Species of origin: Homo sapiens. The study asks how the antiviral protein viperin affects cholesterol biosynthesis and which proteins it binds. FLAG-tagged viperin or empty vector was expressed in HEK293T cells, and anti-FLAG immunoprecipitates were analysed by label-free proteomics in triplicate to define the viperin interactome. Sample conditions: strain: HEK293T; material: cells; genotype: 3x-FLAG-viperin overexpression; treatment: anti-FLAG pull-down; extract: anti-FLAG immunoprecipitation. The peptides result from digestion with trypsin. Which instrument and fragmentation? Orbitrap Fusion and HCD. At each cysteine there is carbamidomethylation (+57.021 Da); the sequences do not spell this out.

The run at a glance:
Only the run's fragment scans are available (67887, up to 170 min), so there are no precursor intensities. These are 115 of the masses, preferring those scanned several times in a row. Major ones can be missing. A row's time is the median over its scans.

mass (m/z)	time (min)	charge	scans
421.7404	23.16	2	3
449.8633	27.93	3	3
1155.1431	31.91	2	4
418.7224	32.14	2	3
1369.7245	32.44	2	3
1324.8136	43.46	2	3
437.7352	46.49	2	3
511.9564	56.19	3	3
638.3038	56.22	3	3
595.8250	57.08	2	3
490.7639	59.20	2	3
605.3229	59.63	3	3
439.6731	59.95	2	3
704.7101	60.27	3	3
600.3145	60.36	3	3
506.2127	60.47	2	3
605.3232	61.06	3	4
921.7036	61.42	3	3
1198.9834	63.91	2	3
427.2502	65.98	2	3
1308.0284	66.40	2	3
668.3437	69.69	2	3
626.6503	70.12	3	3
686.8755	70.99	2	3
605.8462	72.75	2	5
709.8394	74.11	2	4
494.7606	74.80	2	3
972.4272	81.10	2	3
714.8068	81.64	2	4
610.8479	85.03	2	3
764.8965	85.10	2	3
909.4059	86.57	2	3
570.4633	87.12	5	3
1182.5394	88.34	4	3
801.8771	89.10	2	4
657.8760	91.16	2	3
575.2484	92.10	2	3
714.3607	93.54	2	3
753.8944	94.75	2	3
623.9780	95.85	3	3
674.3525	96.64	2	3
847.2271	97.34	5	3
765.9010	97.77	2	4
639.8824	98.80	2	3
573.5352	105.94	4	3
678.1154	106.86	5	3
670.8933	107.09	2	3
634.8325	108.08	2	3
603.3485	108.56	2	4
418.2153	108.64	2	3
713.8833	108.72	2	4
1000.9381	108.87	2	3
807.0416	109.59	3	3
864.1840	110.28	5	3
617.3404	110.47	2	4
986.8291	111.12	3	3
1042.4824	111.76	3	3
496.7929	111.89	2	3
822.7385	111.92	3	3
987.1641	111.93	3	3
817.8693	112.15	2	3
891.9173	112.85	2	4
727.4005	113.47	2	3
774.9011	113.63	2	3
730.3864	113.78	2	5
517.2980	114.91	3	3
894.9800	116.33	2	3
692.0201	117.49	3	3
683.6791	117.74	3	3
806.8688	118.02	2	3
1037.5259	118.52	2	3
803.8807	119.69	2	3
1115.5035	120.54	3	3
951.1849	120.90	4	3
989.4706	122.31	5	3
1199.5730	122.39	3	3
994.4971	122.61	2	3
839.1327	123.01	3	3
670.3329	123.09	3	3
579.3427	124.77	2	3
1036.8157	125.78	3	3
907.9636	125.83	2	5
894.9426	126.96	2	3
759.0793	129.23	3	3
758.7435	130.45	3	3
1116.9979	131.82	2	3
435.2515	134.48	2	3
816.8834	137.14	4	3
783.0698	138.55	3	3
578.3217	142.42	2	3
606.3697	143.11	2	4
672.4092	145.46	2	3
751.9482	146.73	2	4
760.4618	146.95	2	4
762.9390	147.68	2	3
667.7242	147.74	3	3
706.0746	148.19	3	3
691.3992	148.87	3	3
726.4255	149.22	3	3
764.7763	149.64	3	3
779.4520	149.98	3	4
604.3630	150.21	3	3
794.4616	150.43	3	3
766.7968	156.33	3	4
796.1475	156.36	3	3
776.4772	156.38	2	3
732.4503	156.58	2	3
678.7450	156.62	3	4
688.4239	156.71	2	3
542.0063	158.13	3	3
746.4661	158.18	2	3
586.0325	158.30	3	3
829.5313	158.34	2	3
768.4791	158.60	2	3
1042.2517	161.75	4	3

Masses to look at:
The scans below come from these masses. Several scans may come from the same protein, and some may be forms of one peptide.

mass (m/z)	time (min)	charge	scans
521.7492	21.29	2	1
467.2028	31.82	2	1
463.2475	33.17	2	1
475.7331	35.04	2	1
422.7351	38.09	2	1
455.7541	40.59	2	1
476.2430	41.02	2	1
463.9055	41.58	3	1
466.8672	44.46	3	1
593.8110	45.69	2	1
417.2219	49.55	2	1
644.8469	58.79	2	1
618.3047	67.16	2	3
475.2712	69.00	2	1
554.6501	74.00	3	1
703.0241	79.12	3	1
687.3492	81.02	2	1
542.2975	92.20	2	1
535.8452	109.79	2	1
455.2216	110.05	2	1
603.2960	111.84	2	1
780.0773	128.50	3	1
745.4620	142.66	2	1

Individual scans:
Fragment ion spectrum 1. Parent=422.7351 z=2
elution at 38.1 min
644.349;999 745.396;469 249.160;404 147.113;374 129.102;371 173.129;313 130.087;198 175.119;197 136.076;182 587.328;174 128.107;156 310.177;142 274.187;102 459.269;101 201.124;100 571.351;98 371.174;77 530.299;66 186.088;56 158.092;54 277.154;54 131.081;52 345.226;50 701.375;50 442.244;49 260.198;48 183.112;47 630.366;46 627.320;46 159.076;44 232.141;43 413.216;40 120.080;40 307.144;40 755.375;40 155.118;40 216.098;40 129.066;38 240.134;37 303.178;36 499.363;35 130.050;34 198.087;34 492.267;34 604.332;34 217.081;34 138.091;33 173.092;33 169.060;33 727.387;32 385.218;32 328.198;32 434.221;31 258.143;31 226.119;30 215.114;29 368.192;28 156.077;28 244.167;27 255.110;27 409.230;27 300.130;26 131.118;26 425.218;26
Sequences that fit:
1. VTGGANLGR | 99%
Peaks accounted for:
644.349;999 [y7] 745.396;469 [y8] 249.160;404 [?] 147.113;374 [?] 129.102;371 [?] 173.129;313 [a2] 130.087;198 [?] 175.119;197 [y1] 136.076;182 [?] 587.328;174 [y6] 128.107;156 [?] 310.177;142 [?] 274.187;102 [?] 459.269;101 [y4] 201.124;100 [b2] 571.351;98 [?] 371.174;77 [?] 530.299;66 [?] 186.088;56 [internal AN] 158.092;54 [y1-NH3] 277.154;54 [?] 131.081;52 [internal TG-CO] 345.226;50 [y3] 701.375;50 [?] 442.244;49 [y4-NH3] 260.198;48 [?] 183.112;47 [b2-H2O] 630.366;46 [?] 627.320;46 [y7-NH3] 159.076;44 [internal TG] 232.141;43 [y2] 413.216;40 [?] 120.080;40 [?] 307.144;40 [?] 755.375;40 [?] 155.118;40 [?] 216.098;40 [internal TGG] 129.066;38 [internal GA] 240.134;37 [b3-H2O] 303.178;36 [?] 499.363;35 [?] 130.050;34 [?] 198.087;34 [internal TGG-H2O] 492.267;34 [?] 604.332;34 [?] 217.081;34 [?] 138.091;33 [?] 173.092;33 [?] 169.060;33 [?] 727.387;32 [y8-H2O] 385.218;32 [?] 328.198;32 [y3-NH3] 434.221;31 [?] 258.143;31 [b3] 226.119;30 [?] 215.114;29 [y2-NH3] 368.192;28 [b5-H2O] 156.077;28 [?] 244.167;27 [?] 255.110;27 [?] 409.230;27 [?] 300.130;26 [internal GGAN] 131.118;26 [?] 425.218;26 [?]

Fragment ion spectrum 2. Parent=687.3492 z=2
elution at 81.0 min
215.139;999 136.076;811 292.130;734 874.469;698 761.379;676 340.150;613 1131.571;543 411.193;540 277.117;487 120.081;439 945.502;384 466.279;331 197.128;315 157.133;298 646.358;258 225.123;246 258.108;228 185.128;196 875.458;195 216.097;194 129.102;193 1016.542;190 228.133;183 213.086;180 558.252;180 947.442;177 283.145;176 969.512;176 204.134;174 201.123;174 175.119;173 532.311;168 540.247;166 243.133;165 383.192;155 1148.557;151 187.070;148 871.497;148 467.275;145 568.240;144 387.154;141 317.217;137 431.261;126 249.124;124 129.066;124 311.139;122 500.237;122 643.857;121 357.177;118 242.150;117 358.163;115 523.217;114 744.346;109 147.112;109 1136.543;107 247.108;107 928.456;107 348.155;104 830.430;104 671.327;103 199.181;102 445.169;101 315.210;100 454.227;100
Sequences that fit:
1. EIDAALDNTNIGK | 99%
Peaks accounted for:
215.139;999 [a2] 136.076;811 [?] 292.130;734 [?] 874.469;698 [y8] 761.379;676 [y7] 340.150;613 [b3-H2O] 1131.571;543 [y11] 411.193;540 [b4-H2O] 277.117;487 [?] 120.081;439 [?] 945.502;384 [y9] 466.279;331 [?] 197.128;315 [?] 157.133;298 [internal AL-CO] 646.358;258 [y6] 225.123;246 [b2-H2O] 258.108;228 [internal DAA] 185.128;196 [internal AL] 875.458;195 [?] 216.097;194 [internal NT] 129.102;193 [y1-H2O] 1016.542;190 [y10] 228.133;183 [internal NI] 213.086;180 [?] 558.252;180 [?] 947.442;177 [?] 283.145;176 [?] 969.512;176 [?] 204.134;174 [y2] 201.123;174 [?] 175.119;173 [?] 532.311;168 [y5] 540.247;166 [?] 243.133;165 [b2] 383.192;155 [?] 1148.557;151 [?] 187.070;148 [internal DA] 871.497;148 [?] 467.275;145 [?] 568.240;144 [?] 387.154;141 [?] 317.217;137 [y3] 431.261;126 [y4] 249.124;124 [?] 129.066;124 [?] 311.139;122 [?] 500.237;122 [b5] 643.857;121 [?] 357.177;118 [?] 242.150;117 [?] 358.163;115 [b3] 523.217;114 [?] 744.346;109 [y7-NH3] 147.112;109 [y1] 1136.543;107 [?] 247.108;107 [?] 928.456;107 [y9-NH3] 348.155;104 [?] 830.430;104 [?] 671.327;103 [?] 199.181;102 [?] 445.169;101 [internal DNTN] 315.210;100 [?] 454.227;100 [?]

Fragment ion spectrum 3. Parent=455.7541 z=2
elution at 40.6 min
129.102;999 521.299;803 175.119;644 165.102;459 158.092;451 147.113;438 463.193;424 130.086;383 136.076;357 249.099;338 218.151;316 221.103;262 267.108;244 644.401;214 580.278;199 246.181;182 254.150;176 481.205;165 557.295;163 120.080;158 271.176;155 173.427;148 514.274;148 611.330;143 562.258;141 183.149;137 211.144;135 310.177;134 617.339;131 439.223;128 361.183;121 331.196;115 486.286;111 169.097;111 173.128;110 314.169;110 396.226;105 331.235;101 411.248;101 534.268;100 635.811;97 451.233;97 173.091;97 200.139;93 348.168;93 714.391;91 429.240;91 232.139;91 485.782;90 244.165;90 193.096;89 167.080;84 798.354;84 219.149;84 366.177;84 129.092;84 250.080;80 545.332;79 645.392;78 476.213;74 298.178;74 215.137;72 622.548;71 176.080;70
Sequences that fit:
1. EHVDVIAK | 99%
Peaks accounted for:
129.102;999 [y1-H2O] 521.299;803 [?] 175.119;644 [?] 165.102;459 [?] 158.092;451 [?] 147.113;438 [y1] 463.193;424 [b4-H2O] 130.086;383 [y1-NH3] 136.076;357 [?] 249.099;338 [b2-H2O] 218.151;316 [y2] 221.103;262 [?] 267.108;244 [b2] 644.401;214 [y6] 580.278;199 [b5] 246.181;182 [?] 254.150;176 [?] 481.205;165 [b4] 557.295;163 [?] 120.080;158 [?] 271.176;155 [?] 173.427;148 [?] 514.274;148 [?] 611.330;143 [?] 562.258;141 [b5-H2O] 183.149;137 [?] 211.144;135 [?] 310.177;134 [?] 617.339;131 [?] 439.223;128 [?] 361.183;121 [?] 331.196;115 [?] 486.286;111 [?] 169.097;111 [?] 173.128;110 [?] 314.169;110 [internal VDV] 396.226;105 [?] 331.235;101 [y3] 411.248;101 [?] 534.268;100 [?] 635.811;97 [?] 451.233;97 [internal HVDV] 173.091;97 [?] 200.139;93 [y2-H2O] 348.168;93 [b3-H2O] 714.391;91 [?] 429.240;91 [?] 232.139;91 [?] 485.782;90 [?] 244.165;90 [?] 193.096;89 [?] 167.080;84 [?] 798.354;84 [?] 219.149;84 [?] 366.177;84 [b3] 129.092;84 [?] 250.080;80 [?] 545.332;79 [y5] 645.392;78 [?] 476.213;74 [?] 298.178;74 [?] 215.137;72 [?] 622.548;71 [?] 176.080;70 [?]

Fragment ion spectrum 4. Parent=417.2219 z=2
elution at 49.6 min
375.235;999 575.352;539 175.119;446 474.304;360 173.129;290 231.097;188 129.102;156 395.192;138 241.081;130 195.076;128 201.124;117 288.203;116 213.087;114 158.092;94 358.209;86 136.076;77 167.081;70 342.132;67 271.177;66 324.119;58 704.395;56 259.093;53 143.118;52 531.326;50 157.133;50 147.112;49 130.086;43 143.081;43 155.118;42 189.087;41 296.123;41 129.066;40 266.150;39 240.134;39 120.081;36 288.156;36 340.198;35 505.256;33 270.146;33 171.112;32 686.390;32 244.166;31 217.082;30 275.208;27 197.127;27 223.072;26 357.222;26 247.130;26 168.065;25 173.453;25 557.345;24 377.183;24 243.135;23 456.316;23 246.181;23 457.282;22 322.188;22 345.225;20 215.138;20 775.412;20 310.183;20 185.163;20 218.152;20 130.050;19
Sequences that fit:
1. EETVSLR | 99%
Peaks accounted for:
375.235;999 [y3] 575.352;539 [y5] 175.119;446 [y1] 474.304;360 [y4] 173.129;290 [internal TV-CO] 231.097;188 [a2] 129.102;156 [?] 395.192;138 [?] 241.081;130 [b2-H2O] 195.076;128 [?] 201.124;117 [internal TV] 288.203;116 [y2] 213.087;114 [?] 158.092;94 [y1-NH3] 358.209;86 [y3-NH3] 136.076;77 [?] 167.081;70 [?] 342.132;67 [b3-H2O] 271.177;66 [y2-NH3] 324.119;58 [?] 704.395;56 [y6] 259.093;53 [b2] 143.118;52 [?] 531.326;50 [?] 157.133;50 [?] 147.112;49 [?] 130.086;43 [?] 143.081;43 [?] 155.118;42 [?] 189.087;41 [?] 296.123;41 [?] 129.066;40 [?] 266.150;39 [?] 240.134;39 [?] 120.081;36 [?] 288.156;36 [internal TVS] 340.198;35 [?] 505.256;33 [?] 270.146;33 [internal TVS-H2O] 171.112;32 [?] 686.390;32 [y6-H2O] 244.166;31 [?] 217.082;30 [?] 275.208;27 [?] 197.127;27 [?] 223.072;26 [?] 357.222;26 [y3-H2O] 247.130;26 [?] 168.065;25 [?] 173.453;25 [?] 557.345;24 [y5-H2O] 377.183;24 [?] 243.135;23 [?] 456.316;23 [?] 246.181;23 [?] 457.282;22 [y4-NH3] 322.188;22 [?] 345.225;20 [?] 215.138;20 [?] 775.412;20 [?] 310.183;20 [?] 185.163;20 [?] 218.152;20 [?] 130.050;19 [?]

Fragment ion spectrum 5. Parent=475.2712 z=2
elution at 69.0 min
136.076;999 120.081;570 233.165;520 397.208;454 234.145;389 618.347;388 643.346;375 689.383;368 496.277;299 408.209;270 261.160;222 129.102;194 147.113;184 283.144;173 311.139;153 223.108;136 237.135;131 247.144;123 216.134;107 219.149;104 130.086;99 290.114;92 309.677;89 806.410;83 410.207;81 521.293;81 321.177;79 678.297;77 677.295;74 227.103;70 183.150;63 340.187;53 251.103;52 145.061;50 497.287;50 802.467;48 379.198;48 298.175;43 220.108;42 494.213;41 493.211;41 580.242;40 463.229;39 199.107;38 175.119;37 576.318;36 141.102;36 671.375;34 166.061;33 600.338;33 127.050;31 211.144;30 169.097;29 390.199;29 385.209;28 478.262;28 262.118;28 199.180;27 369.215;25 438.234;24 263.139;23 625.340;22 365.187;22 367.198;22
Sequences that fit:
1. FLPTGISSK | 80%
Peaks accounted for:
136.076;999 [?] 120.081;570 [Imm-F] 233.165;520 [a2] 397.208;454 [?] 234.145;389 [y2] 618.347;388 [?] 643.346;375 [?] 689.383;368 [y7] 496.277;299 [?] 408.209;270 [?] 261.160;222 [b2] 129.102;194 [y1-H2O] 147.113;184 [y1] 283.144;173 [?] 311.139;153 [?] 223.108;136 [?] 237.135;131 [?] 247.144;123 [?] 216.134;107 [y2-H2O] 219.149;104 [?] 130.086;99 [y1-NH3] 290.114;92 [?] 309.677;89 [?] 806.410;83 [?] 410.207;81 [?] 521.293;81 [?] 321.177;79 [y3] 678.297;77 [?] 677.295;74 [?] 227.103;70 [?] 183.150;63 [?] 340.187;53 [?] 251.103;52 [?] 145.061;50 [?] 497.287;50 [?] 802.467;48 [y8] 379.198;48 [?] 298.175;43 [?] 220.108;42 [?] 494.213;41 [?] 493.211;41 [?] 580.242;40 [?] 463.229;39 [?] 199.107;38 [?] 175.119;37 [?] 576.318;36 [?] 141.102;36 [?] 671.375;34 [y7-H2O] 166.061;33 [?] 600.338;33 [?] 127.050;31 [?] 211.144;30 [?] 169.097;29 [?] 390.199;29 [?] 385.209;28 [?] 478.262;28 [?] 262.118;28 [?] 199.180;27 [?] 369.215;25 [internal LPTG] 438.234;24 [?] 263.139;23 [?] 625.340;22 [?] 365.187;22 [?] 367.198;22 [?]

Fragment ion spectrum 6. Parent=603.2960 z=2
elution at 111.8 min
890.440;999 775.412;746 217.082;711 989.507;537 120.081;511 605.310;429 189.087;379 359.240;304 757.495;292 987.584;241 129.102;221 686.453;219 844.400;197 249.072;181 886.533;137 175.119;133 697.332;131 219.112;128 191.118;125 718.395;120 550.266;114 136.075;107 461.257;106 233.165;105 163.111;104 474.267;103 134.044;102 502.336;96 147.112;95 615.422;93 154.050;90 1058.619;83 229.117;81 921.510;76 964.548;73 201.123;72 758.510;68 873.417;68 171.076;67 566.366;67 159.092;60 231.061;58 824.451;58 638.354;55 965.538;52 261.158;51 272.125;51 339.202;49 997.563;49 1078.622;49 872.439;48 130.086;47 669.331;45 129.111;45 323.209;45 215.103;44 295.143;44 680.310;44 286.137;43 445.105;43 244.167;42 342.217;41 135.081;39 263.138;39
Sequences that fit:
1. SEVDGLMDLAR | 99%
Peaks accounted for:
890.440;999 [y8] 775.412;746 [y7] 217.082;711 [b2] 989.507;537 [y9] 120.081;511 [?] 605.310;429 [y5] 189.087;379 [a2] 359.240;304 [y3] 757.495;292 [?] 987.584;241 [?] 129.102;221 [?] 686.453;219 [?] 844.400;197 [?] 249.072;181 [?] 886.533;137 [?] 175.119;133 [y1] 697.332;131 [?] 219.112;128 [?] 191.118;125 [?] 718.395;120 [y6] 550.266;114 [?] 136.075;107 [?] 461.257;106 [?] 233.165;105 [?] 163.111;104 [?] 474.267;103 [y4] 134.044;102 [?] 502.336;96 [?] 147.112;95 [?] 615.422;93 [?] 154.050;90 [?] 1058.619;83 [?] 229.117;81 [internal EV] 921.510;76 [?] 964.548;73 [?] 201.123;72 [internal EV-CO] 758.510;68 [?] 873.417;68 [y8-NH3] 171.076;67 [?] 566.366;67 [?] 159.092;60 [?] 231.061;58 [?] 824.451;58 [?] 638.354;55 [?] 965.538;52 [?] 261.158;51 [?] 272.125;51 [internal VDG] 339.202;49 [?] 997.563;49 [?] 1078.622;49 [?] 872.439;48 [?] 130.086;47 [?] 669.331;45 [?] 129.111;45 [?] 323.209;45 [?] 215.103;44 [internal VD] 295.143;44 [?] 680.310;44 [?] 286.137;43 [internal DGL] 445.105;43 [?] 244.167;42 [?] 342.217;41 [y3-NH3] 135.081;39 [?] 263.138;39 [?]

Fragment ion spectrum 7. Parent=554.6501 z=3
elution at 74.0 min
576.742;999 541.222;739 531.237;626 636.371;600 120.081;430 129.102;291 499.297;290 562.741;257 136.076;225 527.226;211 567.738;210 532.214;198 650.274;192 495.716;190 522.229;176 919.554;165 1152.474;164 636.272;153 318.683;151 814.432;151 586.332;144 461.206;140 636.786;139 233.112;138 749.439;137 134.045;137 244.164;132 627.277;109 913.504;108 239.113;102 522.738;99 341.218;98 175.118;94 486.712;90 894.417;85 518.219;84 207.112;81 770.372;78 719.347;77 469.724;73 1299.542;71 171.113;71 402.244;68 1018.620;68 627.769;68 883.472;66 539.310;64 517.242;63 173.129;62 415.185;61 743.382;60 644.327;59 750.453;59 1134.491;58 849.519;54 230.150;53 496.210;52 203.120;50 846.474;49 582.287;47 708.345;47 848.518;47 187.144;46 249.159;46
Sequences that fit:
1. TKDGLEVAVLPHNIR | 90%
Peaks accounted for:
576.742;999 [?] 541.222;739 [?] 531.237;626 [?] 636.371;600 [?] 120.081;430 [?] 129.102;291 [?] 499.297;290 [?] 562.741;257 [?] 136.076;225 [?] 527.226;211 [?] 567.738;210 [?] 532.214;198 [?] 650.274;192 [?] 495.716;190 [?] 522.229;176 [?] 919.554;165 [y8] 1152.474;164 [?] 636.272;153 [?] 318.683;151 [y5++] 814.432;151 [b8] 586.332;144 [?] 461.206;140 [?] 636.786;139 [?] 233.112;138 [?] 749.439;137 [y6] 134.045;137 [?] 244.164;132 [?] 627.277;109 [?] 913.504;108 [b9] 239.113;102 [?] 522.738;99 [?] 341.218;98 [?] 175.118;94 [y1] 486.712;90 [?] 894.417;85 [?] 518.219;84 [?] 207.112;81 [?] 770.372;78 [?] 719.347;77 [?] 469.724;73 [?] 1299.542;71 [?] 171.113;71 [?] 402.244;68 [y3] 1018.620;68 [y9] 627.769;68 [?] 883.472;66 [?] 539.310;64 [y4] 517.242;63 [?] 173.129;62 [?] 415.185;61 [?] 743.382;60 [b7] 644.327;59 [b6] 750.453;59 [?] 1134.491;58 [?] 849.519;54 [?] 230.150;53 [b2] 496.210;52 [?] 203.120;50 [?] 846.474;49 [?] 582.287;47 [?] 708.345;47 [?] 848.518;47 [y7] 187.144;46 [?] 249.159;46 [?]

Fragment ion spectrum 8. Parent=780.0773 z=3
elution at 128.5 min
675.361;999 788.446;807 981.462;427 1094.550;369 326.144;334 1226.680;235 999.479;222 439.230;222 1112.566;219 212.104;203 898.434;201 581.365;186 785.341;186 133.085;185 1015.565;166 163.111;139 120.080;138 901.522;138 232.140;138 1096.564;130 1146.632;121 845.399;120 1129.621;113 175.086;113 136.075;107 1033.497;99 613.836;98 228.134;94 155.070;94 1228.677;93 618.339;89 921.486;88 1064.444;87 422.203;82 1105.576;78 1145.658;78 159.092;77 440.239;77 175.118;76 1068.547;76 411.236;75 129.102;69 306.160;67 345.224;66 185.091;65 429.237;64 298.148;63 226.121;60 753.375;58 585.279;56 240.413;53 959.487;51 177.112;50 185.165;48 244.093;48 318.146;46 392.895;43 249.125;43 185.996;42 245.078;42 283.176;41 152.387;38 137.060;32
Sequences that fit:
1. KSEQHLRFLSTLLDSFSSSR | 80%
Peaks accounted for:
675.361;999 [?] 788.446;807 [?] 981.462;427 [?] 1094.550;369 [y10-H2O] 326.144;334 [?] 1226.680;235 [b10] 999.479;222 [?] 439.230;222 [?] 1112.566;219 [y10] 212.104;203 [?] 898.434;201 [y8] 581.365;186 [?] 785.341;186 [y7] 133.085;185 [?] 1015.565;166 [?] 163.111;139 [?] 120.080;138 [Imm-F] 901.522;138 [?] 232.140;138 [?] 1096.564;130 [y19-H2O++] 1146.632;121 [?] 845.399;120 [?] 1129.621;113 [?] 175.086;113 [?] 136.075;107 [?] 1033.497;99 [?] 613.836;98 [b10++] 228.134;94 [?] 155.070;94 [?] 1228.677;93 [?] 618.339;89 [?] 921.486;88 [?] 1064.444;87 [?] 422.203;82 [?] 1105.576;78 [y19++] 1145.658;78 [?] 159.092;77 [?] 440.239;77 [b7++] 175.118;76 [y1] 1068.547;76 [?] 411.236;75 [?] 129.102;69 [?] 306.160;67 [?] 345.224;66 [?] 185.091;65 [?] 429.237;64 [internal LLDS] 298.148;63 [?] 226.121;60 [?] 753.375;58 [?] 585.279;56 [?] 240.413;53 [?] 959.487;51 [?] 177.112;50 [?] 185.165;48 [?] 244.093;48 [?] 318.146;46 [?] 392.895;43 [?] 249.125;43 [?] 185.996;42 [?] 245.078;42 [?] 283.176;41 [?] 152.387;38 [?] 137.060;32 [?]

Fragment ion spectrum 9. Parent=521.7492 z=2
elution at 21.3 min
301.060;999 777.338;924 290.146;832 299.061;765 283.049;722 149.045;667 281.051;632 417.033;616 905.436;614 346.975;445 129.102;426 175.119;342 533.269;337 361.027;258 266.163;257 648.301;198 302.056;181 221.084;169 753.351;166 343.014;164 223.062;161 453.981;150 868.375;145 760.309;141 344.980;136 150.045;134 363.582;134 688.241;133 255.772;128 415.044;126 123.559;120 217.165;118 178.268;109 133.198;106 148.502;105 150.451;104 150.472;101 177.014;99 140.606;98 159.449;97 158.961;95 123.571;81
Sequences that fit:
1. HKEDKDDR | 99%
Peaks accounted for:
301.060;999 [?] 777.338;924 [y6] 290.146;832 [y2] 299.061;765 [?] 283.049;722 [?] 149.045;667 [?] 281.051;632 [?] 417.033;616 [?] 905.436;614 [y7] 346.975;445 [?] 129.102;426 [?] 175.119;342 [y1] 533.269;337 [y4] 361.027;258 [?] 266.163;257 [b2] 648.301;198 [y5] 302.056;181 [?] 221.084;169 [?] 753.351;166 [b6] 343.014;164 [?] 223.062;161 [?] 453.981;150 [?] 868.375;145 [b7] 760.309;141 [y6-NH3] 344.980;136 [?] 150.045;134 [?] 363.582;134 [?] 688.241;133 [?] 255.772;128 [?] 415.044;126 [?] 123.559;120 [?] 217.165;118 [?] 178.268;109 [?] 133.198;106 [?] 148.502;105 [?] 150.451;104 [?] 150.472;101 [?] 177.014;99 [?] 140.606;98 [?] 159.449;97 [?] 158.961;95 [?] 123.571;81 [?]

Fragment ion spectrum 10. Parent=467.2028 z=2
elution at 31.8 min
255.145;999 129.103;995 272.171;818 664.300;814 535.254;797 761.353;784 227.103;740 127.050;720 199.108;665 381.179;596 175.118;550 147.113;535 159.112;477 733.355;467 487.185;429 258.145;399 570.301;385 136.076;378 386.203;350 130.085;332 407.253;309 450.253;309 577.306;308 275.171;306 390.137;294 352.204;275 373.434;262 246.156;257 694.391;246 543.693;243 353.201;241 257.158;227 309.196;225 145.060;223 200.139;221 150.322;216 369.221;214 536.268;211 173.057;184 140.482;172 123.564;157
Sequences that fit:
1. GDPEMEQK | 99%
Peaks accounted for:
255.145;999 [?] 129.103;995 [y1-H2O] 272.171;818 [?] 664.300;814 [y5] 535.254;797 [y4] 761.353;784 [y6] 227.103;740 [?] 127.050;720 [?] 199.108;665 [?] 381.179;596 [y6++] 175.118;550 [?] 147.113;535 [y1] 159.112;477 [?] 733.355;467 [?] 487.185;429 [internal PEME] 258.145;399 [y2-NH3] 570.301;385 [?] 136.076;378 [?] 386.203;350 [y3-H2O] 130.085;332 [y1-NH3] 407.253;309 [?] 450.253;309 [?] 577.306;308 [?] 275.171;306 [y2] 390.137;294 [?] 352.204;275 [?] 373.434;262 [?] 246.156;257 [?] 694.391;246 [?] 543.693;243 [?] 353.201;241 [?] 257.158;227 [?] 309.196;225 [?] 145.060;223 [a2] 200.139;221 [?] 150.322;216 [?] 369.221;214 [?] 536.268;211 [?] 173.057;184 [b2] 140.482;172 [?] 123.564;157 [?]

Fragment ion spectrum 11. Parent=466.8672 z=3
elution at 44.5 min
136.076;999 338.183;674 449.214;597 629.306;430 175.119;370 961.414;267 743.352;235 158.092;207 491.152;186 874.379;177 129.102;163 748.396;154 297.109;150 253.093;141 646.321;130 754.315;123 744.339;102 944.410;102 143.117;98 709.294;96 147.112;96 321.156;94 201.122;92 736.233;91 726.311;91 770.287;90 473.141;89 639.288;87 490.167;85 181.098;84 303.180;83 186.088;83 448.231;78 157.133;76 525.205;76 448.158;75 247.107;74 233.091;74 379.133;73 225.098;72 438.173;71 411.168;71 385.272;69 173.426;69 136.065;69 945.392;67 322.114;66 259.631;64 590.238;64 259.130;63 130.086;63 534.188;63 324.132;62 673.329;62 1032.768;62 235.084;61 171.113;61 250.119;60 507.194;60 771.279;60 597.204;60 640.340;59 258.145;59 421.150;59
Sequences that fit:
1. NADHSMNYQYR | 99%
Peaks accounted for:
136.076;999 [Imm-Y] 338.183;674 [y2] 449.214;597 [y3-NH3] 629.306;430 [y4] 175.119;370 [y1] 961.414;267 [y7] 743.352;235 [y5] 158.092;207 [a2] 491.152;186 [?] 874.379;177 [y6] 129.102;163 [?] 748.396;154 [?] 297.109;150 [?] 253.093;141 [internal DH] 646.321;130 [?] 754.315;123 [?] 744.339;102 [?] 944.410;102 [?] 143.117;98 [?] 709.294;96 [?] 147.112;96 [?] 321.156;94 [y2-NH3] 201.122;92 [?] 736.233;91 [?] 726.311;91 [y5-NH3] 770.287;90 [b7] 473.141;89 [?] 639.288;87 [?] 490.167;85 [?] 181.098;84 [?] 303.180;83 [?] 186.088;83 [b2] 448.231;78 [y3-H2O] 157.133;76 [?] 525.205;76 [b5] 448.158;75 [?] 247.107;74 [?] 233.091;74 [?] 379.133;73 [?] 225.098;72 [internal HS] 438.173;71 [b4] 411.168;71 [?] 385.272;69 [?] 173.426;69 [?] 136.065;69 [?] 945.392;67 [?] 322.114;66 [?] 259.631;64 [?] 590.238;64 [?] 259.130;63 [?] 130.086;63 [?] 534.188;63 [?] 324.132;62 [internal ADH] 673.329;62 [?] 1032.768;62 [?] 235.084;61 [?] 171.113;61 [?] 250.119;60 [?] 507.194;60 [b5-H2O] 771.279;60 [?] 597.204;60 [?] 640.340;59 [?] 258.145;59 [?] 421.150;59 [b4-NH3]

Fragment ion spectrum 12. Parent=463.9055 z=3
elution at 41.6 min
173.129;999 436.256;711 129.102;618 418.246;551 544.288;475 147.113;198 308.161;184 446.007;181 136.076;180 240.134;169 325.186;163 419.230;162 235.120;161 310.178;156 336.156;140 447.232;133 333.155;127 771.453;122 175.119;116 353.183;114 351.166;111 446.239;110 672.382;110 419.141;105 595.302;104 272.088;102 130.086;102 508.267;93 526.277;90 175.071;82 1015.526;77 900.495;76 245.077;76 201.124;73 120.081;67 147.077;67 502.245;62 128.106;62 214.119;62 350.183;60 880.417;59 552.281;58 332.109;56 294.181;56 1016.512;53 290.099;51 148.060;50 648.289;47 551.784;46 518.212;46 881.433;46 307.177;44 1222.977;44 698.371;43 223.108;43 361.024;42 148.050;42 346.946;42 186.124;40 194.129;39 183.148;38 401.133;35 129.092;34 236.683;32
Sequences that fit:
1. SISSDEVKPHYK | 99%
Peaks accounted for:
173.129;999 [a2] 436.256;711 [?] 129.102;618 [y1-H2O] 418.246;551 [?] 544.288;475 [y4] 147.113;198 [y1] 308.161;184 [?] 446.007;181 [?] 136.076;180 [Imm-Y] 240.134;169 [?] 325.186;163 [?] 419.230;162 [?] 235.120;161 [?] 310.178;156 [y2] 336.156;140 [?] 447.232;133 [y3] 333.155;127 [?] 771.453;122 [y6] 175.119;116 [?] 353.183;114 [?] 351.166;111 [?] 446.239;110 [?] 672.382;110 [y5] 419.141;105 [internal SSDE] 595.302;104 [y10++] 272.088;102 [internal SSD-H2O] 130.086;102 [y1-NH3] 508.267;93 [y8++] 526.277;90 [y4-H2O] 175.071;82 [?] 1015.526;77 [y8] 900.495;76 [y7] 245.077;76 [?] 201.124;73 [b2] 120.081;67 [?] 147.077;67 [y2-NH3++] 502.245;62 [?] 128.106;62 [?] 214.119;62 [?] 350.183;60 [?] 880.417;59 [?] 552.281;58 [y9++ M+1] 332.109;56 [internal SDE] 294.181;56 [?] 1016.512;53 [?] 290.099;51 [internal SSD] 148.060;50 [?] 648.289;47 [?] 551.784;46 [y9++] 518.212;46 [?] 881.433;46 [?] 307.177;44 [?] 1222.977;44 [?] 698.371;43 [?] 223.108;43 [?] 361.024;42 [?] 148.050;42 [?] 346.946;42 [?] 186.124;40 [?] 194.129;39 [?] 183.148;38 [?] 401.133;35 [?] 129.092;34 [?] 236.683;32 [?]

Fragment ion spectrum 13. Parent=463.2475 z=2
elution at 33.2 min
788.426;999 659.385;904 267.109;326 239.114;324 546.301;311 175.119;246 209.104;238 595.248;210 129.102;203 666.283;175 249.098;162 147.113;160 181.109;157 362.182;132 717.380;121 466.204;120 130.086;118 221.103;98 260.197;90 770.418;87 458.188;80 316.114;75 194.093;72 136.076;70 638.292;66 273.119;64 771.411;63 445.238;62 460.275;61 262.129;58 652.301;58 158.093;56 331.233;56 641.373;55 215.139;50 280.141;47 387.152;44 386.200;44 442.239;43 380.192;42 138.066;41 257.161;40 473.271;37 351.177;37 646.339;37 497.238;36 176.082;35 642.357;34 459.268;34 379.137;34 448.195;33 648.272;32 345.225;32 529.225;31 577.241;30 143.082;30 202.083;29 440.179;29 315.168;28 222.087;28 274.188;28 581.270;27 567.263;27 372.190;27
Sequences that fit:
1. HEISNAVR | 99%
Peaks accounted for:
788.426;999 [y7] 659.385;904 [y6] 267.109;326 [b2] 239.114;324 [a2] 546.301;311 [y5] 175.119;246 [y1] 209.104;238 [?] 595.248;210 [?] 129.102;203 [?] 666.283;175 [?] 249.098;162 [b2-H2O] 147.113;160 [?] 181.109;157 [?] 362.182;132 [b3-H2O] 717.380;121 [?] 466.204;120 [?] 130.086;118 [?] 221.103;98 [?] 260.197;90 [?] 770.418;87 [y7-H2O] 458.188;80 [?] 316.114;75 [?] 194.093;72 [?] 136.076;70 [?] 638.292;66 [?] 273.119;64 [internal SNA] 771.411;63 [?] 445.238;62 [?] 460.275;61 [?] 262.129;58 [?] 652.301;58 [b6] 158.093;56 [y1-NH3] 331.233;56 [?] 641.373;55 [y6-H2O] 215.139;50 [?] 280.141;47 [?] 387.152;44 [?] 386.200;44 [y7-NH3++] 442.239;43 [y4-NH3] 380.192;42 [b3] 138.066;41 [?] 257.161;40 [y2-NH3] 473.271;37 [?] 351.177;37 [?] 646.339;37 [?] 497.238;36 [?] 176.082;35 [?] 642.357;34 [y6-NH3] 459.268;34 [y4] 379.137;34 [?] 448.195;33 [?] 648.272;32 [?] 345.225;32 [y3] 529.225;31 [?] 577.241;30 [?] 143.082;30 [?] 202.083;29 [internal SN] 440.179;29 [?] 315.168;28 [internal ISN] 222.087;28 [?] 274.188;28 [y2] 581.270;27 [b5] 567.263;27 [?] 372.190;27 [internal SNAV]

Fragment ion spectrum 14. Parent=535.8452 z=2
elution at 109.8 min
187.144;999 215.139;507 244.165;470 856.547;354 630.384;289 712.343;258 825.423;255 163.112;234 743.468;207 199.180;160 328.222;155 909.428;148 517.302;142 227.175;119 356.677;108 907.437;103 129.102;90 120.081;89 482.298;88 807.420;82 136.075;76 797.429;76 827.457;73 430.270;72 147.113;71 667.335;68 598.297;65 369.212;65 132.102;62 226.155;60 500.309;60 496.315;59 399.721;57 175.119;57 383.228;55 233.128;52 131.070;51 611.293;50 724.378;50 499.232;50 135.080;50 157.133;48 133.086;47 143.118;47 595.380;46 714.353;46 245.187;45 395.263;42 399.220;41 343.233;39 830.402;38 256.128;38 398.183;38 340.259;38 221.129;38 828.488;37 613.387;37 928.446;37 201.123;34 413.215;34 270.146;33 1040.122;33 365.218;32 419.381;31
Sequences that fit:
1. TLLLLSSVPK | 99%
Peaks accounted for:
187.144;999 [a2] 215.139;507 [b2] 244.165;470 [y2] 856.547;354 [y8] 630.384;289 [y6] 712.343;258 [?] 825.423;255 [?] 163.112;234 [?] 743.468;207 [y7] 199.180;160 [internal LL-CO] 328.222;155 [b3] 909.428;148 [?] 517.302;142 [y5] 227.175;119 [internal LL] 356.677;108 [?] 907.437;103 [?] 129.102;90 [y1-H2O] 120.081;89 [?] 482.298;88 [?] 807.420;82 [?] 136.075;76 [?] 797.429;76 [?] 827.457;73 [?] 430.270;72 [y4] 147.113;71 [y1] 667.335;68 [?] 598.297;65 [?] 369.212;65 [?] 132.102;62 [?] 226.155;60 [y2-H2O] 500.309;60 [?] 496.315;59 [?] 399.721;57 [?] 175.119;57 [?] 383.228;55 [?] 233.128;52 [?] 131.070;51 [?] 611.293;50 [?] 724.378;50 [?] 499.232;50 [?] 135.080;50 [?] 157.133;48 [?] 133.086;47 [?] 143.118;47 [?] 595.380;46 [?] 714.353;46 [?] 245.187;45 [?] 395.263;42 [?] 399.220;41 [?] 343.233;39 [y3] 830.402;38 [?] 256.128;38 [?] 398.183;38 [?] 340.259;38 [internal LLL] 221.129;38 [?] 828.488;37 [?] 613.387;37 [?] 928.446;37 [?] 201.123;34 [internal LS] 413.215;34 [?] 270.146;33 [?] 1040.122;33 [?] 365.218;32 [?] 419.381;31 [?]

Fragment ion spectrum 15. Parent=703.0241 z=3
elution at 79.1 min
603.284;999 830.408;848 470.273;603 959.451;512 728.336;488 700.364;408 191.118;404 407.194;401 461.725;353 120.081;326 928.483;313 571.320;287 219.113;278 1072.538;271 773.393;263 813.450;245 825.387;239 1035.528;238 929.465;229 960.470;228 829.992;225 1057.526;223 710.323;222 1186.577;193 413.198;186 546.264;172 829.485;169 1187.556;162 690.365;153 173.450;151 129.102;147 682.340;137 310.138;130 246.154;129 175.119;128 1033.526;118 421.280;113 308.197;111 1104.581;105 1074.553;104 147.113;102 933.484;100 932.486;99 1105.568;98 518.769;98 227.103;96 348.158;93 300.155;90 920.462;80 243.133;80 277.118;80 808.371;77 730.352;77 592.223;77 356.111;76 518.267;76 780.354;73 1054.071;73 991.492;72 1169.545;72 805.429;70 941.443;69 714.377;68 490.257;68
Sequences that fit:
1. PSHPPPDPPILEGAVGGNEAR | 99%
Peaks accounted for:
603.284;999 [y6] 830.408;848 [y9] 470.273;603 [?] 959.451;512 [y10] 728.336;488 [b7] 700.364;408 [?] 191.118;404 [?] 407.194;401 [y9-NH3++] 461.725;353 [b9++] 120.081;326 [?] 928.483;313 [?] 571.320;287 [?] 219.113;278 [?] 1072.538;271 [y11] 773.393;263 [y8] 813.450;245 [?] 825.387;239 [b8] 1035.528;238 [b10] 929.465;229 [?] 960.470;228 [?] 829.992;225 [?] 1057.526;223 [?] 710.323;222 [b7-H2O] 1186.577;193 [?] 413.198;186 [b8++] 546.264;172 [y5] 829.485;169 [?] 1187.556;162 [?] 690.365;153 [y14++] 173.450;151 [?] 129.102;147 [?] 682.340;137 [?] 310.138;130 [internal PPD] 246.154;129 [y2] 175.119;128 [y1] 1033.526;118 [?] 421.280;113 [internal PPIL] 308.197;111 [internal PPI] 1104.581;105 [?] 1074.553;104 [?] 147.113;102 [?] 933.484;100 [?] 932.486;99 [?] 1105.568;98 [?] 518.769;98 [b10++ M+1] 227.103;96 [?] 348.158;93 [?] 300.155;90 [internal LEG] 920.462;80 [?] 243.133;80 [internal LE] 277.118;80 [?] 808.371;77 [?] 730.352;77 [?] 592.223;77 [?] 356.111;76 [?] 518.267;76 [b10++] 780.354;73 [?] 1054.071;73 [?] 991.492;72 [?] 1169.545;72 [?] 805.429;70 [?] 941.443;69 [y10-H2O] 714.377;68 [?] 490.257;68 [?]

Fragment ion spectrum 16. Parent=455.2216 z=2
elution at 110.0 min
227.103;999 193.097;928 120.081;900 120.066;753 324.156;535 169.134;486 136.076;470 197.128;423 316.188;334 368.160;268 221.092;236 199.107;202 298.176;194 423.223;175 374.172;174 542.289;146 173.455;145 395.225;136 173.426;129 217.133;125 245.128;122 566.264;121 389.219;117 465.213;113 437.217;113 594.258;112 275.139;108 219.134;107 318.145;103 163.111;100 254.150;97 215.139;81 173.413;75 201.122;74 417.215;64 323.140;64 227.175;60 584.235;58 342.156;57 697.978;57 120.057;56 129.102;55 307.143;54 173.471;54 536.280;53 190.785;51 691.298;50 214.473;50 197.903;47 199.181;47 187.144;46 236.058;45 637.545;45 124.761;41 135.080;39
Sequences that fit:
1. GYFPEPVT | 98%
Peaks accounted for:
227.103;999 [internal PE] 193.097;928 [a2] 120.081;900 [Imm-F] 120.066;753 [y1] 324.156;535 [internal PEP] 169.134;486 [internal PV-CO] 136.076;470 [Imm-Y] 197.128;423 [internal PV] 316.188;334 [y3] 368.160;268 [b3] 221.092;236 [b2] 199.107;202 [internal PE-CO] 298.176;194 [y3-H2O] 423.223;175 [internal PEPV] 374.172;174 [internal FPE] 542.289;146 [y5] 173.455;145 [?] 395.225;136 [?] 173.426;129 [?] 217.133;125 [internal FP-CO] 245.128;122 [internal FP] 566.264;121 [a5] 389.219;117 [?] 465.213;113 [b4] 437.217;113 [a4] 594.258;112 [b5] 275.139;108 [?] 219.134;107 [y2] 318.145;103 [?] 163.111;100 [?] 254.150;97 [?] 215.139;81 [?] 173.413;75 [?] 201.122;74 [y2-H2O] 417.215;64 [?] 323.140;64 [?] 227.175;60 [?] 584.235;58 [?] 342.156;57 [?] 697.978;57 [?] 120.057;56 [?] 129.102;55 [?] 307.143;54 [?] 173.471;54 [?] 536.280;53 [?] 190.785;51 [?] 691.298;50 [b6] 214.473;50 [?] 197.903;47 [?] 199.181;47 [?] 187.144;46 [?] 236.058;45 [?] 637.545;45 [?] 124.761;41 [?] 135.080;39 [?]

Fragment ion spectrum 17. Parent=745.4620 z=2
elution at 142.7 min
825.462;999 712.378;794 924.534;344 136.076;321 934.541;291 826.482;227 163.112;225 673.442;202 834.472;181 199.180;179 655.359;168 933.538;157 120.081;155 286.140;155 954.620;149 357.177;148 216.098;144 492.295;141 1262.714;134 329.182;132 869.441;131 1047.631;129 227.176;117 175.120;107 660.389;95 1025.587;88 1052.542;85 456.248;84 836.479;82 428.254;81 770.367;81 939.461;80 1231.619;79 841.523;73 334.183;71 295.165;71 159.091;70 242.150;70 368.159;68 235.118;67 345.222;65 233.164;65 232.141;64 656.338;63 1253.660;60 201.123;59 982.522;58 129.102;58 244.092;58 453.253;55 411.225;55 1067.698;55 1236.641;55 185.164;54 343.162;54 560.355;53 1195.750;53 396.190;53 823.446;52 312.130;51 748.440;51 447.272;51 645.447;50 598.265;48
Sequences that fit:
1. LILPHVPAILQYL | 75%
Peaks accounted for:
825.462;999 [?] 712.378;794 [?] 924.534;344 [?] 136.076;321 [Imm-Y] 934.541;291 [?] 826.482;227 [?] 163.112;225 [?] 673.442;202 [b6] 834.472;181 [?] 199.180;179 [a2] 655.359;168 [?] 933.538;157 [?] 120.081;155 [?] 286.140;155 [?] 954.620;149 [b9] 357.177;148 [?] 216.098;144 [?] 492.295;141 [?] 1262.714;134 [?] 329.182;132 [?] 869.441;131 [?] 1047.631;129 [?] 227.176;117 [b2] 175.120;107 [?] 660.389;95 [?] 1025.587;88 [?] 1052.542;85 [?] 456.248;84 [?] 836.479;82 [?] 428.254;81 [?] 770.367;81 [?] 939.461;80 [?] 1231.619;79 [?] 841.523;73 [b8] 334.183;71 [?] 295.165;71 [y2] 159.091;70 [?] 242.150;70 [?] 368.159;68 [?] 235.118;67 [?] 345.222;65 [?] 233.164;65 [?] 232.141;64 [?] 656.338;63 [?] 1253.660;60 [?] 201.123;59 [?] 982.522;58 [?] 129.102;58 [?] 244.092;58 [?] 453.253;55 [?] 411.225;55 [?] 1067.698;55 [b10] 1236.641;55 [?] 185.164;54 [?] 343.162;54 [?] 560.355;53 [?] 1195.750;53 [b11] 396.190;53 [?] 823.446;52 [?] 312.130;51 [?] 748.440;51 [?] 447.272;51 [?] 645.447;50 [a6] 598.265;48 [?]

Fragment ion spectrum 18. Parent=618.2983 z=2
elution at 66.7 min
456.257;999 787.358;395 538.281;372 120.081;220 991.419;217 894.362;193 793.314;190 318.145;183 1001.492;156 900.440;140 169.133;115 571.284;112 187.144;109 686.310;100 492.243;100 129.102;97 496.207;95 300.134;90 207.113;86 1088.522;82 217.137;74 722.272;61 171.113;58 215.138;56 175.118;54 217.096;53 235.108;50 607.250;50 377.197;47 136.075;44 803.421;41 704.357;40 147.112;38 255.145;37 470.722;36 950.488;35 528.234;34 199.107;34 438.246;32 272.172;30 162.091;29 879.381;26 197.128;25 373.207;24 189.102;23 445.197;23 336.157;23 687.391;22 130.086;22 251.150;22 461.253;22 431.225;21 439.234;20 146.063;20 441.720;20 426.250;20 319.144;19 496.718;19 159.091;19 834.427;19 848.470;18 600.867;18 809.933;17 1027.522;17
Sequences that fit:
1. FSTLTDDPSPR | 99%
Peaks accounted for:
456.257;999 [y4] 787.358;395 [y7] 538.281;372 [?] 120.081;220 [Imm-F] 991.419;217 [?] 894.362;193 [?] 793.314;190 [?] 318.145;183 [b3-H2O] 1001.492;156 [y9] 900.440;140 [y8] 169.133;115 [?] 571.284;112 [y5] 187.144;109 [internal TL-CO] 686.310;100 [y6] 492.243;100 [y9-H2O++] 129.102;97 [?] 496.207;95 [?] 300.134;90 [?] 207.113;86 [a2] 1088.522;82 [y10] 217.137;74 [?] 722.272;61 [?] 171.113;58 [?] 215.138;56 [internal TL] 175.118;54 [y1] 217.096;53 [b2-H2O] 235.108;50 [b2] 607.250;50 [?] 377.197;47 [?] 136.075;44 [?] 803.421;41 [?] 704.357;40 [?] 147.112;38 [?] 255.145;37 [y2-NH3] 470.722;36 [?] 950.488;35 [?] 528.234;34 [?] 199.107;34 [?] 438.246;32 [y4-H2O] 272.172;30 [y2] 162.091;29 [?] 879.381;26 [?] 197.128;25 [internal TL-H2O] 373.207;24 [?] 189.102;23 [?] 445.197;23 [?] 336.157;23 [b3] 687.391;22 [?] 130.086;22 [?] 251.150;22 [?] 461.253;22 [?] 431.225;21 [b4-H2O] 439.234;20 [y4-NH3] 146.063;20 [?] 441.720;20 [y8-H2O++] 426.250;20 [?] 319.144;19 [?] 496.718;19 [?] 159.091;19 [?] 834.427;19 [?] 848.470;18 [?] 600.867;18 [?] 809.933;17 [?] 1027.522;17 [?]
Likely co-fragmented peptide: LMPTADDDMAR/2 at m/z 618.27, with y3 377.20, y5 607.25, y7 793.31, y8 894.36, y9 991.42

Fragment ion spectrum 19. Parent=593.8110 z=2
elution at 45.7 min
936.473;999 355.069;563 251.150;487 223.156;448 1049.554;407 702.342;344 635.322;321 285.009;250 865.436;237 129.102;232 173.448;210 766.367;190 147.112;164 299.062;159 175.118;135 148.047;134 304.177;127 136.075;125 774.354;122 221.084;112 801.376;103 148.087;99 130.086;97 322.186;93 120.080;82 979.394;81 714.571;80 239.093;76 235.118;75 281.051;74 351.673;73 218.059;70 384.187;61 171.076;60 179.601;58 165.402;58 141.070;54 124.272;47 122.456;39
Sequences that fit:
1. HLAVMPHPER | 99%
Peaks accounted for:
936.473;999 [y8] 355.069;563 [?] 251.150;487 [b2] 223.156;448 [a2] 1049.554;407 [y9] 702.342;344 [?] 635.322;321 [y5] 285.009;250 [?] 865.436;237 [y7] 129.102;232 [?] 173.448;210 [?] 766.367;190 [y6] 147.112;164 [?] 299.062;159 [?] 175.118;135 [y1] 148.047;134 [?] 304.177;127 [b3-H2O] 136.075;125 [?] 774.354;122 [?] 221.084;112 [?] 801.376;103 [?] 148.087;99 [?] 130.086;97 [?] 322.186;93 [b3] 120.080;82 [?] 979.394;81 [?] 714.571;80 [?] 239.093;76 [?] 235.118;75 [internal PH] 281.051;74 [?] 351.673;73 [?] 218.059;70 [?] 384.187;61 [y3-NH3] 171.076;60 [?] 179.601;58 [?] 165.402;58 [?] 141.070;54 [?] 124.272;47 [?] 122.456;39 [?]

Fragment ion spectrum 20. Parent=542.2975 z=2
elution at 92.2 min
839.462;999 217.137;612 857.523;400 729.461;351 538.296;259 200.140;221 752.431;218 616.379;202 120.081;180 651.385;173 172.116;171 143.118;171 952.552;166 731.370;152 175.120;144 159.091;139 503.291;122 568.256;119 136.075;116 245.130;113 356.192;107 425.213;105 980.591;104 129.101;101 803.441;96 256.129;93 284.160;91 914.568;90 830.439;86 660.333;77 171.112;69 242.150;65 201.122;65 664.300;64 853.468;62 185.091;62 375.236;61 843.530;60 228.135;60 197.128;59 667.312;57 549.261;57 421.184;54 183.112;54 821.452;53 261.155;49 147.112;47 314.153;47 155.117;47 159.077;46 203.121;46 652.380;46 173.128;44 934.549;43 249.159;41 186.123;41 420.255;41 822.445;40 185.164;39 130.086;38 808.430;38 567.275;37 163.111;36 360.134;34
Sequences that fit:
1. MLSTILYSR | 99%
Peaks accounted for:
839.462;999 [y7] 217.137;612 [a2] 857.523;400 [?] 729.461;351 [?] 538.296;259 [y4] 200.140;221 [?] 752.431;218 [y6] 616.379;202 [?] 120.081;180 [?] 651.385;173 [y5] 172.116;171 [?] 143.118;171 [?] 952.552;166 [y8] 731.370;152 [?] 175.120;144 [y1] 159.091;139 [?] 503.291;122 [?] 568.256;119 [?] 136.075;116 [Imm-Y] 245.130;113 [b2] 356.192;107 [?] 425.213;105 [y3] 980.591;104 [?] 129.101;101 [?] 803.441;96 [?] 256.129;93 [?] 284.160;91 [?] 914.568;90 [?] 830.439;86 [?] 660.333;77 [?] 171.112;69 [?] 242.150;65 [?] 201.122;65 [internal LS] 664.300;64 [?] 853.468;62 [?] 185.091;62 [?] 375.236;61 [?] 843.530;60 [?] 228.135;60 [?] 197.128;59 [?] 667.312;57 [?] 549.261;57 [?] 421.184;54 [?] 183.112;54 [internal LS-H2O] 821.452;53 [y7-H2O] 261.155;49 [?] 147.112;47 [?] 314.153;47 [b3-H2O] 155.117;47 [?] 159.077;46 [?] 203.121;46 [?] 652.380;46 [?] 173.128;44 [internal LS-CO] 934.549;43 [y8-H2O] 249.159;41 [?] 186.123;41 [?] 420.255;41 [?] 822.445;40 [b7] 185.164;39 [?] 130.086;38 [?] 808.430;38 [?] 567.275;37 [?] 163.111;36 [?] 360.134;34 [?]

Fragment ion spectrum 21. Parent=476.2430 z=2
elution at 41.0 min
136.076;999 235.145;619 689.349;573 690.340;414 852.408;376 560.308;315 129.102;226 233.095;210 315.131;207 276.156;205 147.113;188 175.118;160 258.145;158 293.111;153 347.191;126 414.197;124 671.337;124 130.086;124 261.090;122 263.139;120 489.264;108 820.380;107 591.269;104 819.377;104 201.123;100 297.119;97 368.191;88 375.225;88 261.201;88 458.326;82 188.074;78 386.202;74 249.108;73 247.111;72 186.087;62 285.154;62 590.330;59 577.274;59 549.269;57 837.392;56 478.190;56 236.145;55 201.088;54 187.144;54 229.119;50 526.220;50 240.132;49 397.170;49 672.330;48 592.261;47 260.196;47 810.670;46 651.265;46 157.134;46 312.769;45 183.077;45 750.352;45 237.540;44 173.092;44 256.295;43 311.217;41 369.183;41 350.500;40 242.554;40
Sequences that fit:
1. VYEANVEK | 99%
Peaks accounted for:
136.076;999 [Imm-Y] 235.145;619 [a2] 689.349;573 [y6] 690.340;414 [?] 852.408;376 [y7] 560.308;315 [y5] 129.102;226 [y1-H2O] 233.095;210 [?] 315.131;207 [internal EAN] 276.156;205 [y2] 147.113;188 [y1] 175.118;160 [?] 258.145;158 [y2-H2O] 293.111;153 [internal YE] 347.191;126 [?] 414.197;124 [internal EANV] 671.337;124 [y6-H2O] 130.086;124 [y1-NH3] 261.090;122 [?] 263.139;120 [b2] 489.264;108 [y4] 820.380;107 [?] 591.269;104 [?] 819.377;104 [?] 201.123;100 [internal VE-CO] 297.119;97 [internal EAN-H2O] 368.191;88 [?] 375.225;88 [y3] 261.201;88 [?] 458.326;82 [?] 188.074;78 [?] 386.202;74 [?] 249.108;73 [?] 247.111;72 [?] 186.087;62 [internal AN] 285.154;62 [internal ANV] 590.330;59 [?] 577.274;59 [?] 549.269;57 [?] 837.392;56 [?] 478.190;56 [internal YEAN] 236.145;55 [?] 201.088;54 [internal EA] 187.144;54 [?] 229.119;50 [internal VE] 526.220;50 [?] 240.132;49 [?] 397.170;49 [?] 672.330;48 [?] 592.261;47 [?] 260.196;47 [?] 810.670;46 [?] 651.265;46 [?] 157.134;46 [?] 312.769;45 [?] 183.077;45 [internal EA-H2O] 750.352;45 [?] 237.540;44 [?] 173.092;44 [internal EA-CO] 256.295;43 [?] 311.217;41 [?] 369.183;41 [?] 350.500;40 [?] 242.554;40 [?]

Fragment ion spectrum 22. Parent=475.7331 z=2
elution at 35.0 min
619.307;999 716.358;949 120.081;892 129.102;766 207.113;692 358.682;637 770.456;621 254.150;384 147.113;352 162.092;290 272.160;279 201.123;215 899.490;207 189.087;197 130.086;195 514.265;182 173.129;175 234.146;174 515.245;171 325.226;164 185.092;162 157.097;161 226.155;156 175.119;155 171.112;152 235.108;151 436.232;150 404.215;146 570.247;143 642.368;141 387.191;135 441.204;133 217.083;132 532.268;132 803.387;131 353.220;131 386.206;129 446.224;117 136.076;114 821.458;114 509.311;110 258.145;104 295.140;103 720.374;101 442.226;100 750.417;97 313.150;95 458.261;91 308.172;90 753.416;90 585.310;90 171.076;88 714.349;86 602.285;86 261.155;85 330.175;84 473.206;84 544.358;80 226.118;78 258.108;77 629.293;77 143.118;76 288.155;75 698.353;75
Sequences that fit:
1. FSPSQQEK | 99%
Peaks accounted for:
619.307;999 [y5] 716.358;949 [y6] 120.081;892 [Imm-F] 129.102;766 [y1-H2O] 207.113;692 [a2] 358.682;637 [y6++] 770.456;621 [?] 254.150;384 [?] 147.113;352 [y1] 162.092;290 [?] 272.160;279 [?] 201.123;215 [?] 899.490;207 [?] 189.087;197 [?] 130.086;195 [y1-NH3] 514.265;182 [y4-H2O] 173.129;175 [?] 234.146;174 [?] 515.245;171 [y4-NH3] 325.226;164 [?] 185.092;162 [internal SP] 157.097;161 [internal SP-CO] 226.155;156 [?] 175.119;155 [?] 171.112;152 [?] 235.108;151 [b2] 436.232;150 [?] 404.215;146 [y3] 570.247;143 [?] 642.368;141 [?] 387.191;135 [y3-NH3] 441.204;133 [?] 217.083;132 [?] 532.268;132 [y4] 803.387;131 [y7] 353.220;131 [?] 386.206;129 [y3-H2O] 446.224;117 [?] 136.076;114 [?] 821.458;114 [?] 509.311;110 [?] 258.145;104 [y2-H2O] 295.140;103 [internal PSQ-H2O] 720.374;101 [?] 442.226;100 [?] 750.417;97 [?] 313.150;95 [internal PSQ] 458.261;91 [?] 308.172;90 [?] 753.416;90 [?] 585.310;90 [?] 171.076;88 [?] 714.349;86 [?] 602.285;86 [?] 261.155;85 [?] 330.175;84 [?] 473.206;84 [?] 544.358;80 [?] 226.118;78 [?] 258.108;77 [internal QE] 629.293;77 [?] 143.118;76 [?] 288.155;75 [?] 698.353;75 [y6-H2O]

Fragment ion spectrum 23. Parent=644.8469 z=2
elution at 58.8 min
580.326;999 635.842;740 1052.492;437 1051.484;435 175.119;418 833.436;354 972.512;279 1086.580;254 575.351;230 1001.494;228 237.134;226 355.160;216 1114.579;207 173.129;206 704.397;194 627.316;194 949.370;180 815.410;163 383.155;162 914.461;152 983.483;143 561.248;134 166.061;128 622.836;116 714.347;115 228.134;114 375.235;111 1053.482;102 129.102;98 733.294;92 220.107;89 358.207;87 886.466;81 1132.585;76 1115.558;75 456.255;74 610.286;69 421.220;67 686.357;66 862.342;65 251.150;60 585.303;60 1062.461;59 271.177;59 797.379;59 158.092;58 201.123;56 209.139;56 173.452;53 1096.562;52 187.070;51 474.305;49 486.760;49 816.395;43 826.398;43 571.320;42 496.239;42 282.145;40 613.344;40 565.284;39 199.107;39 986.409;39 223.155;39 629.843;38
Against scan 4, the neutral mass is about 455.25 Da heavier. Recurring here: scan 4's y1, y3, y4, y5 and y6. Moved by the same mass: that scan's b2 to 714.35 (b6 here).
Sequences that fit:
1. EGIREETVSLR | 99%
Peaks accounted for:
580.326;999 [y10++] 635.842;740 [p-H2O++] 1052.492;437 [?] 1051.484;435 [?] 175.119;418 [y1] 833.436;354 [y7] 972.512;279 [y8-NH3] 1086.580;254 [a10] 575.351;230 [y5] 1001.494;228 [b9] 237.134;226 [?] 355.160;216 [?] 1114.579;207 [b10] 173.129;206 [internal TV-CO] 704.397;194 [y6] 627.316;194 [?] 949.370;180 [?] 815.410;163 [?] 383.155;162 [?] 914.461;152 [b8] 983.483;143 [b9-H2O] 561.248;134 [?] 166.061;128 [?] 622.836;116 [?] 714.347;115 [b6] 228.134;114 [?] 375.235;111 [y3] 1053.482;102 [?] 129.102;98 [?] 733.294;92 [?] 220.107;89 [?] 358.207;87 [y3-NH3] 886.466;81 [a8] 1132.585;76 [?] 1115.558;75 [?] 456.255;74 [b4] 610.286;69 [?] 421.220;67 [?] 686.357;66 [?] 862.342;65 [?] 251.150;60 [?] 585.303;60 [b5] 1062.461;59 [?] 271.177;59 [y2-NH3] 797.379;59 [b7-H2O] 158.092;58 [y1-NH3] 201.123;56 [internal TV] 209.139;56 [?] 173.452;53 [?] 1096.562;52 [b10-H2O] 187.070;51 [b2] 474.305;49 [y4] 486.760;49 [y8-NH3++] 816.395;43 [?] 826.398;43 [?] 571.320;42 [y10-H2O++] 496.239;42 [?] 282.145;40 [b3-H2O] 613.344;40 [?] 565.284;39 [?] 199.107;39 [?] 986.409;39 [?] 223.155;39 [?] 629.843;38 [?]

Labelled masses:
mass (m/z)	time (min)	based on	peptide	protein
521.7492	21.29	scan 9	HKEDKDDR	PRPF38B
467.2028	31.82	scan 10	GDPEMEQK	PFAS
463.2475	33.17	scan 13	HEISNAVR	DHDDS
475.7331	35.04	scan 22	FSPSQQEK	GAPVD1
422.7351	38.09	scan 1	VTGGANLGR	RPS4X
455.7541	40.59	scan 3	EHVDVIAK	PDCD11
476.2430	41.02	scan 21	VYEANVEK	ACAP2
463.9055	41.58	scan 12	SISSDEVKPHYK	LTN1
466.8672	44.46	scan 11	NADHSMNYQYR	ILF3
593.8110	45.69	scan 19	HLAVMPHPER	PFAS
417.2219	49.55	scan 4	EETVSLR	PSMB1
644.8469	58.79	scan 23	EGIREETVSLR	PSMB1
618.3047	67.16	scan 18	FSTLTDDPSPR	GAPVD1
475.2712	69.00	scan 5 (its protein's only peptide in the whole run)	FLPTGISSK (uncertain)	ZZEF1, if the peptide is right (rests on one peptide)
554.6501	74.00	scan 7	TKDGLEVAVLPHNIR	PDCD11
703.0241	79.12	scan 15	PSHPPPDPPILEGAVGGNEAR	GAPVD1
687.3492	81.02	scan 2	EIDAALDNTNIGK	SMC1A
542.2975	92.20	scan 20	MLSTILYSR	PSMB1
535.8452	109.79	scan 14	TLLLLSSVPK	NR3C1
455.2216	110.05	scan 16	GYFPEPVT	-
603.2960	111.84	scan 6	SEVDGLMDLAR	DHDDS
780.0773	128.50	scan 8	KSEQHLRFLSTLLDSFSSSR (uncertain)	LTN1, if the peptide is right
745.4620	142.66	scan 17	LILPHVPAILQYL (uncertain)	UTP20, if the peptide is right

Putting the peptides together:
- Scans 3 and 7: 2 peptides of Protein RRP5 homolog (PDCD11, Q14690). These scans cover residues 647-661 and 1759-1766 of its 1871 residues.
- Scans 4, 20 and 23: 3 peptides of Proteasome subunit beta type-1 (PSMB1, P20618). These scans cover residues 119-127 and 229-239 of its 241 residues.
- Scans 6 and 13: 2 peptides of Dehydrodolichyl diphosphate synthase complex subunit DHDDS (DHDDS, Q86SQ9). These scans cover residues 88-98 and 160-167 of its 333 residues.
- Scans 10 and 19: 2 peptides of Phosphoribosylformylglycinamidine synthase (PFAS, O15067). These scans cover residues 487-494 and 1291-1300 of its 1338 residues.
- Scans 15, 18 and 22: 3 peptides of GTPase-activating protein and VPS9 domain-containing protein 1 (GAPVD1, Q14C86). These scans cover residues 226-233, 850-870 and 1011-1021 of its 1478 residues.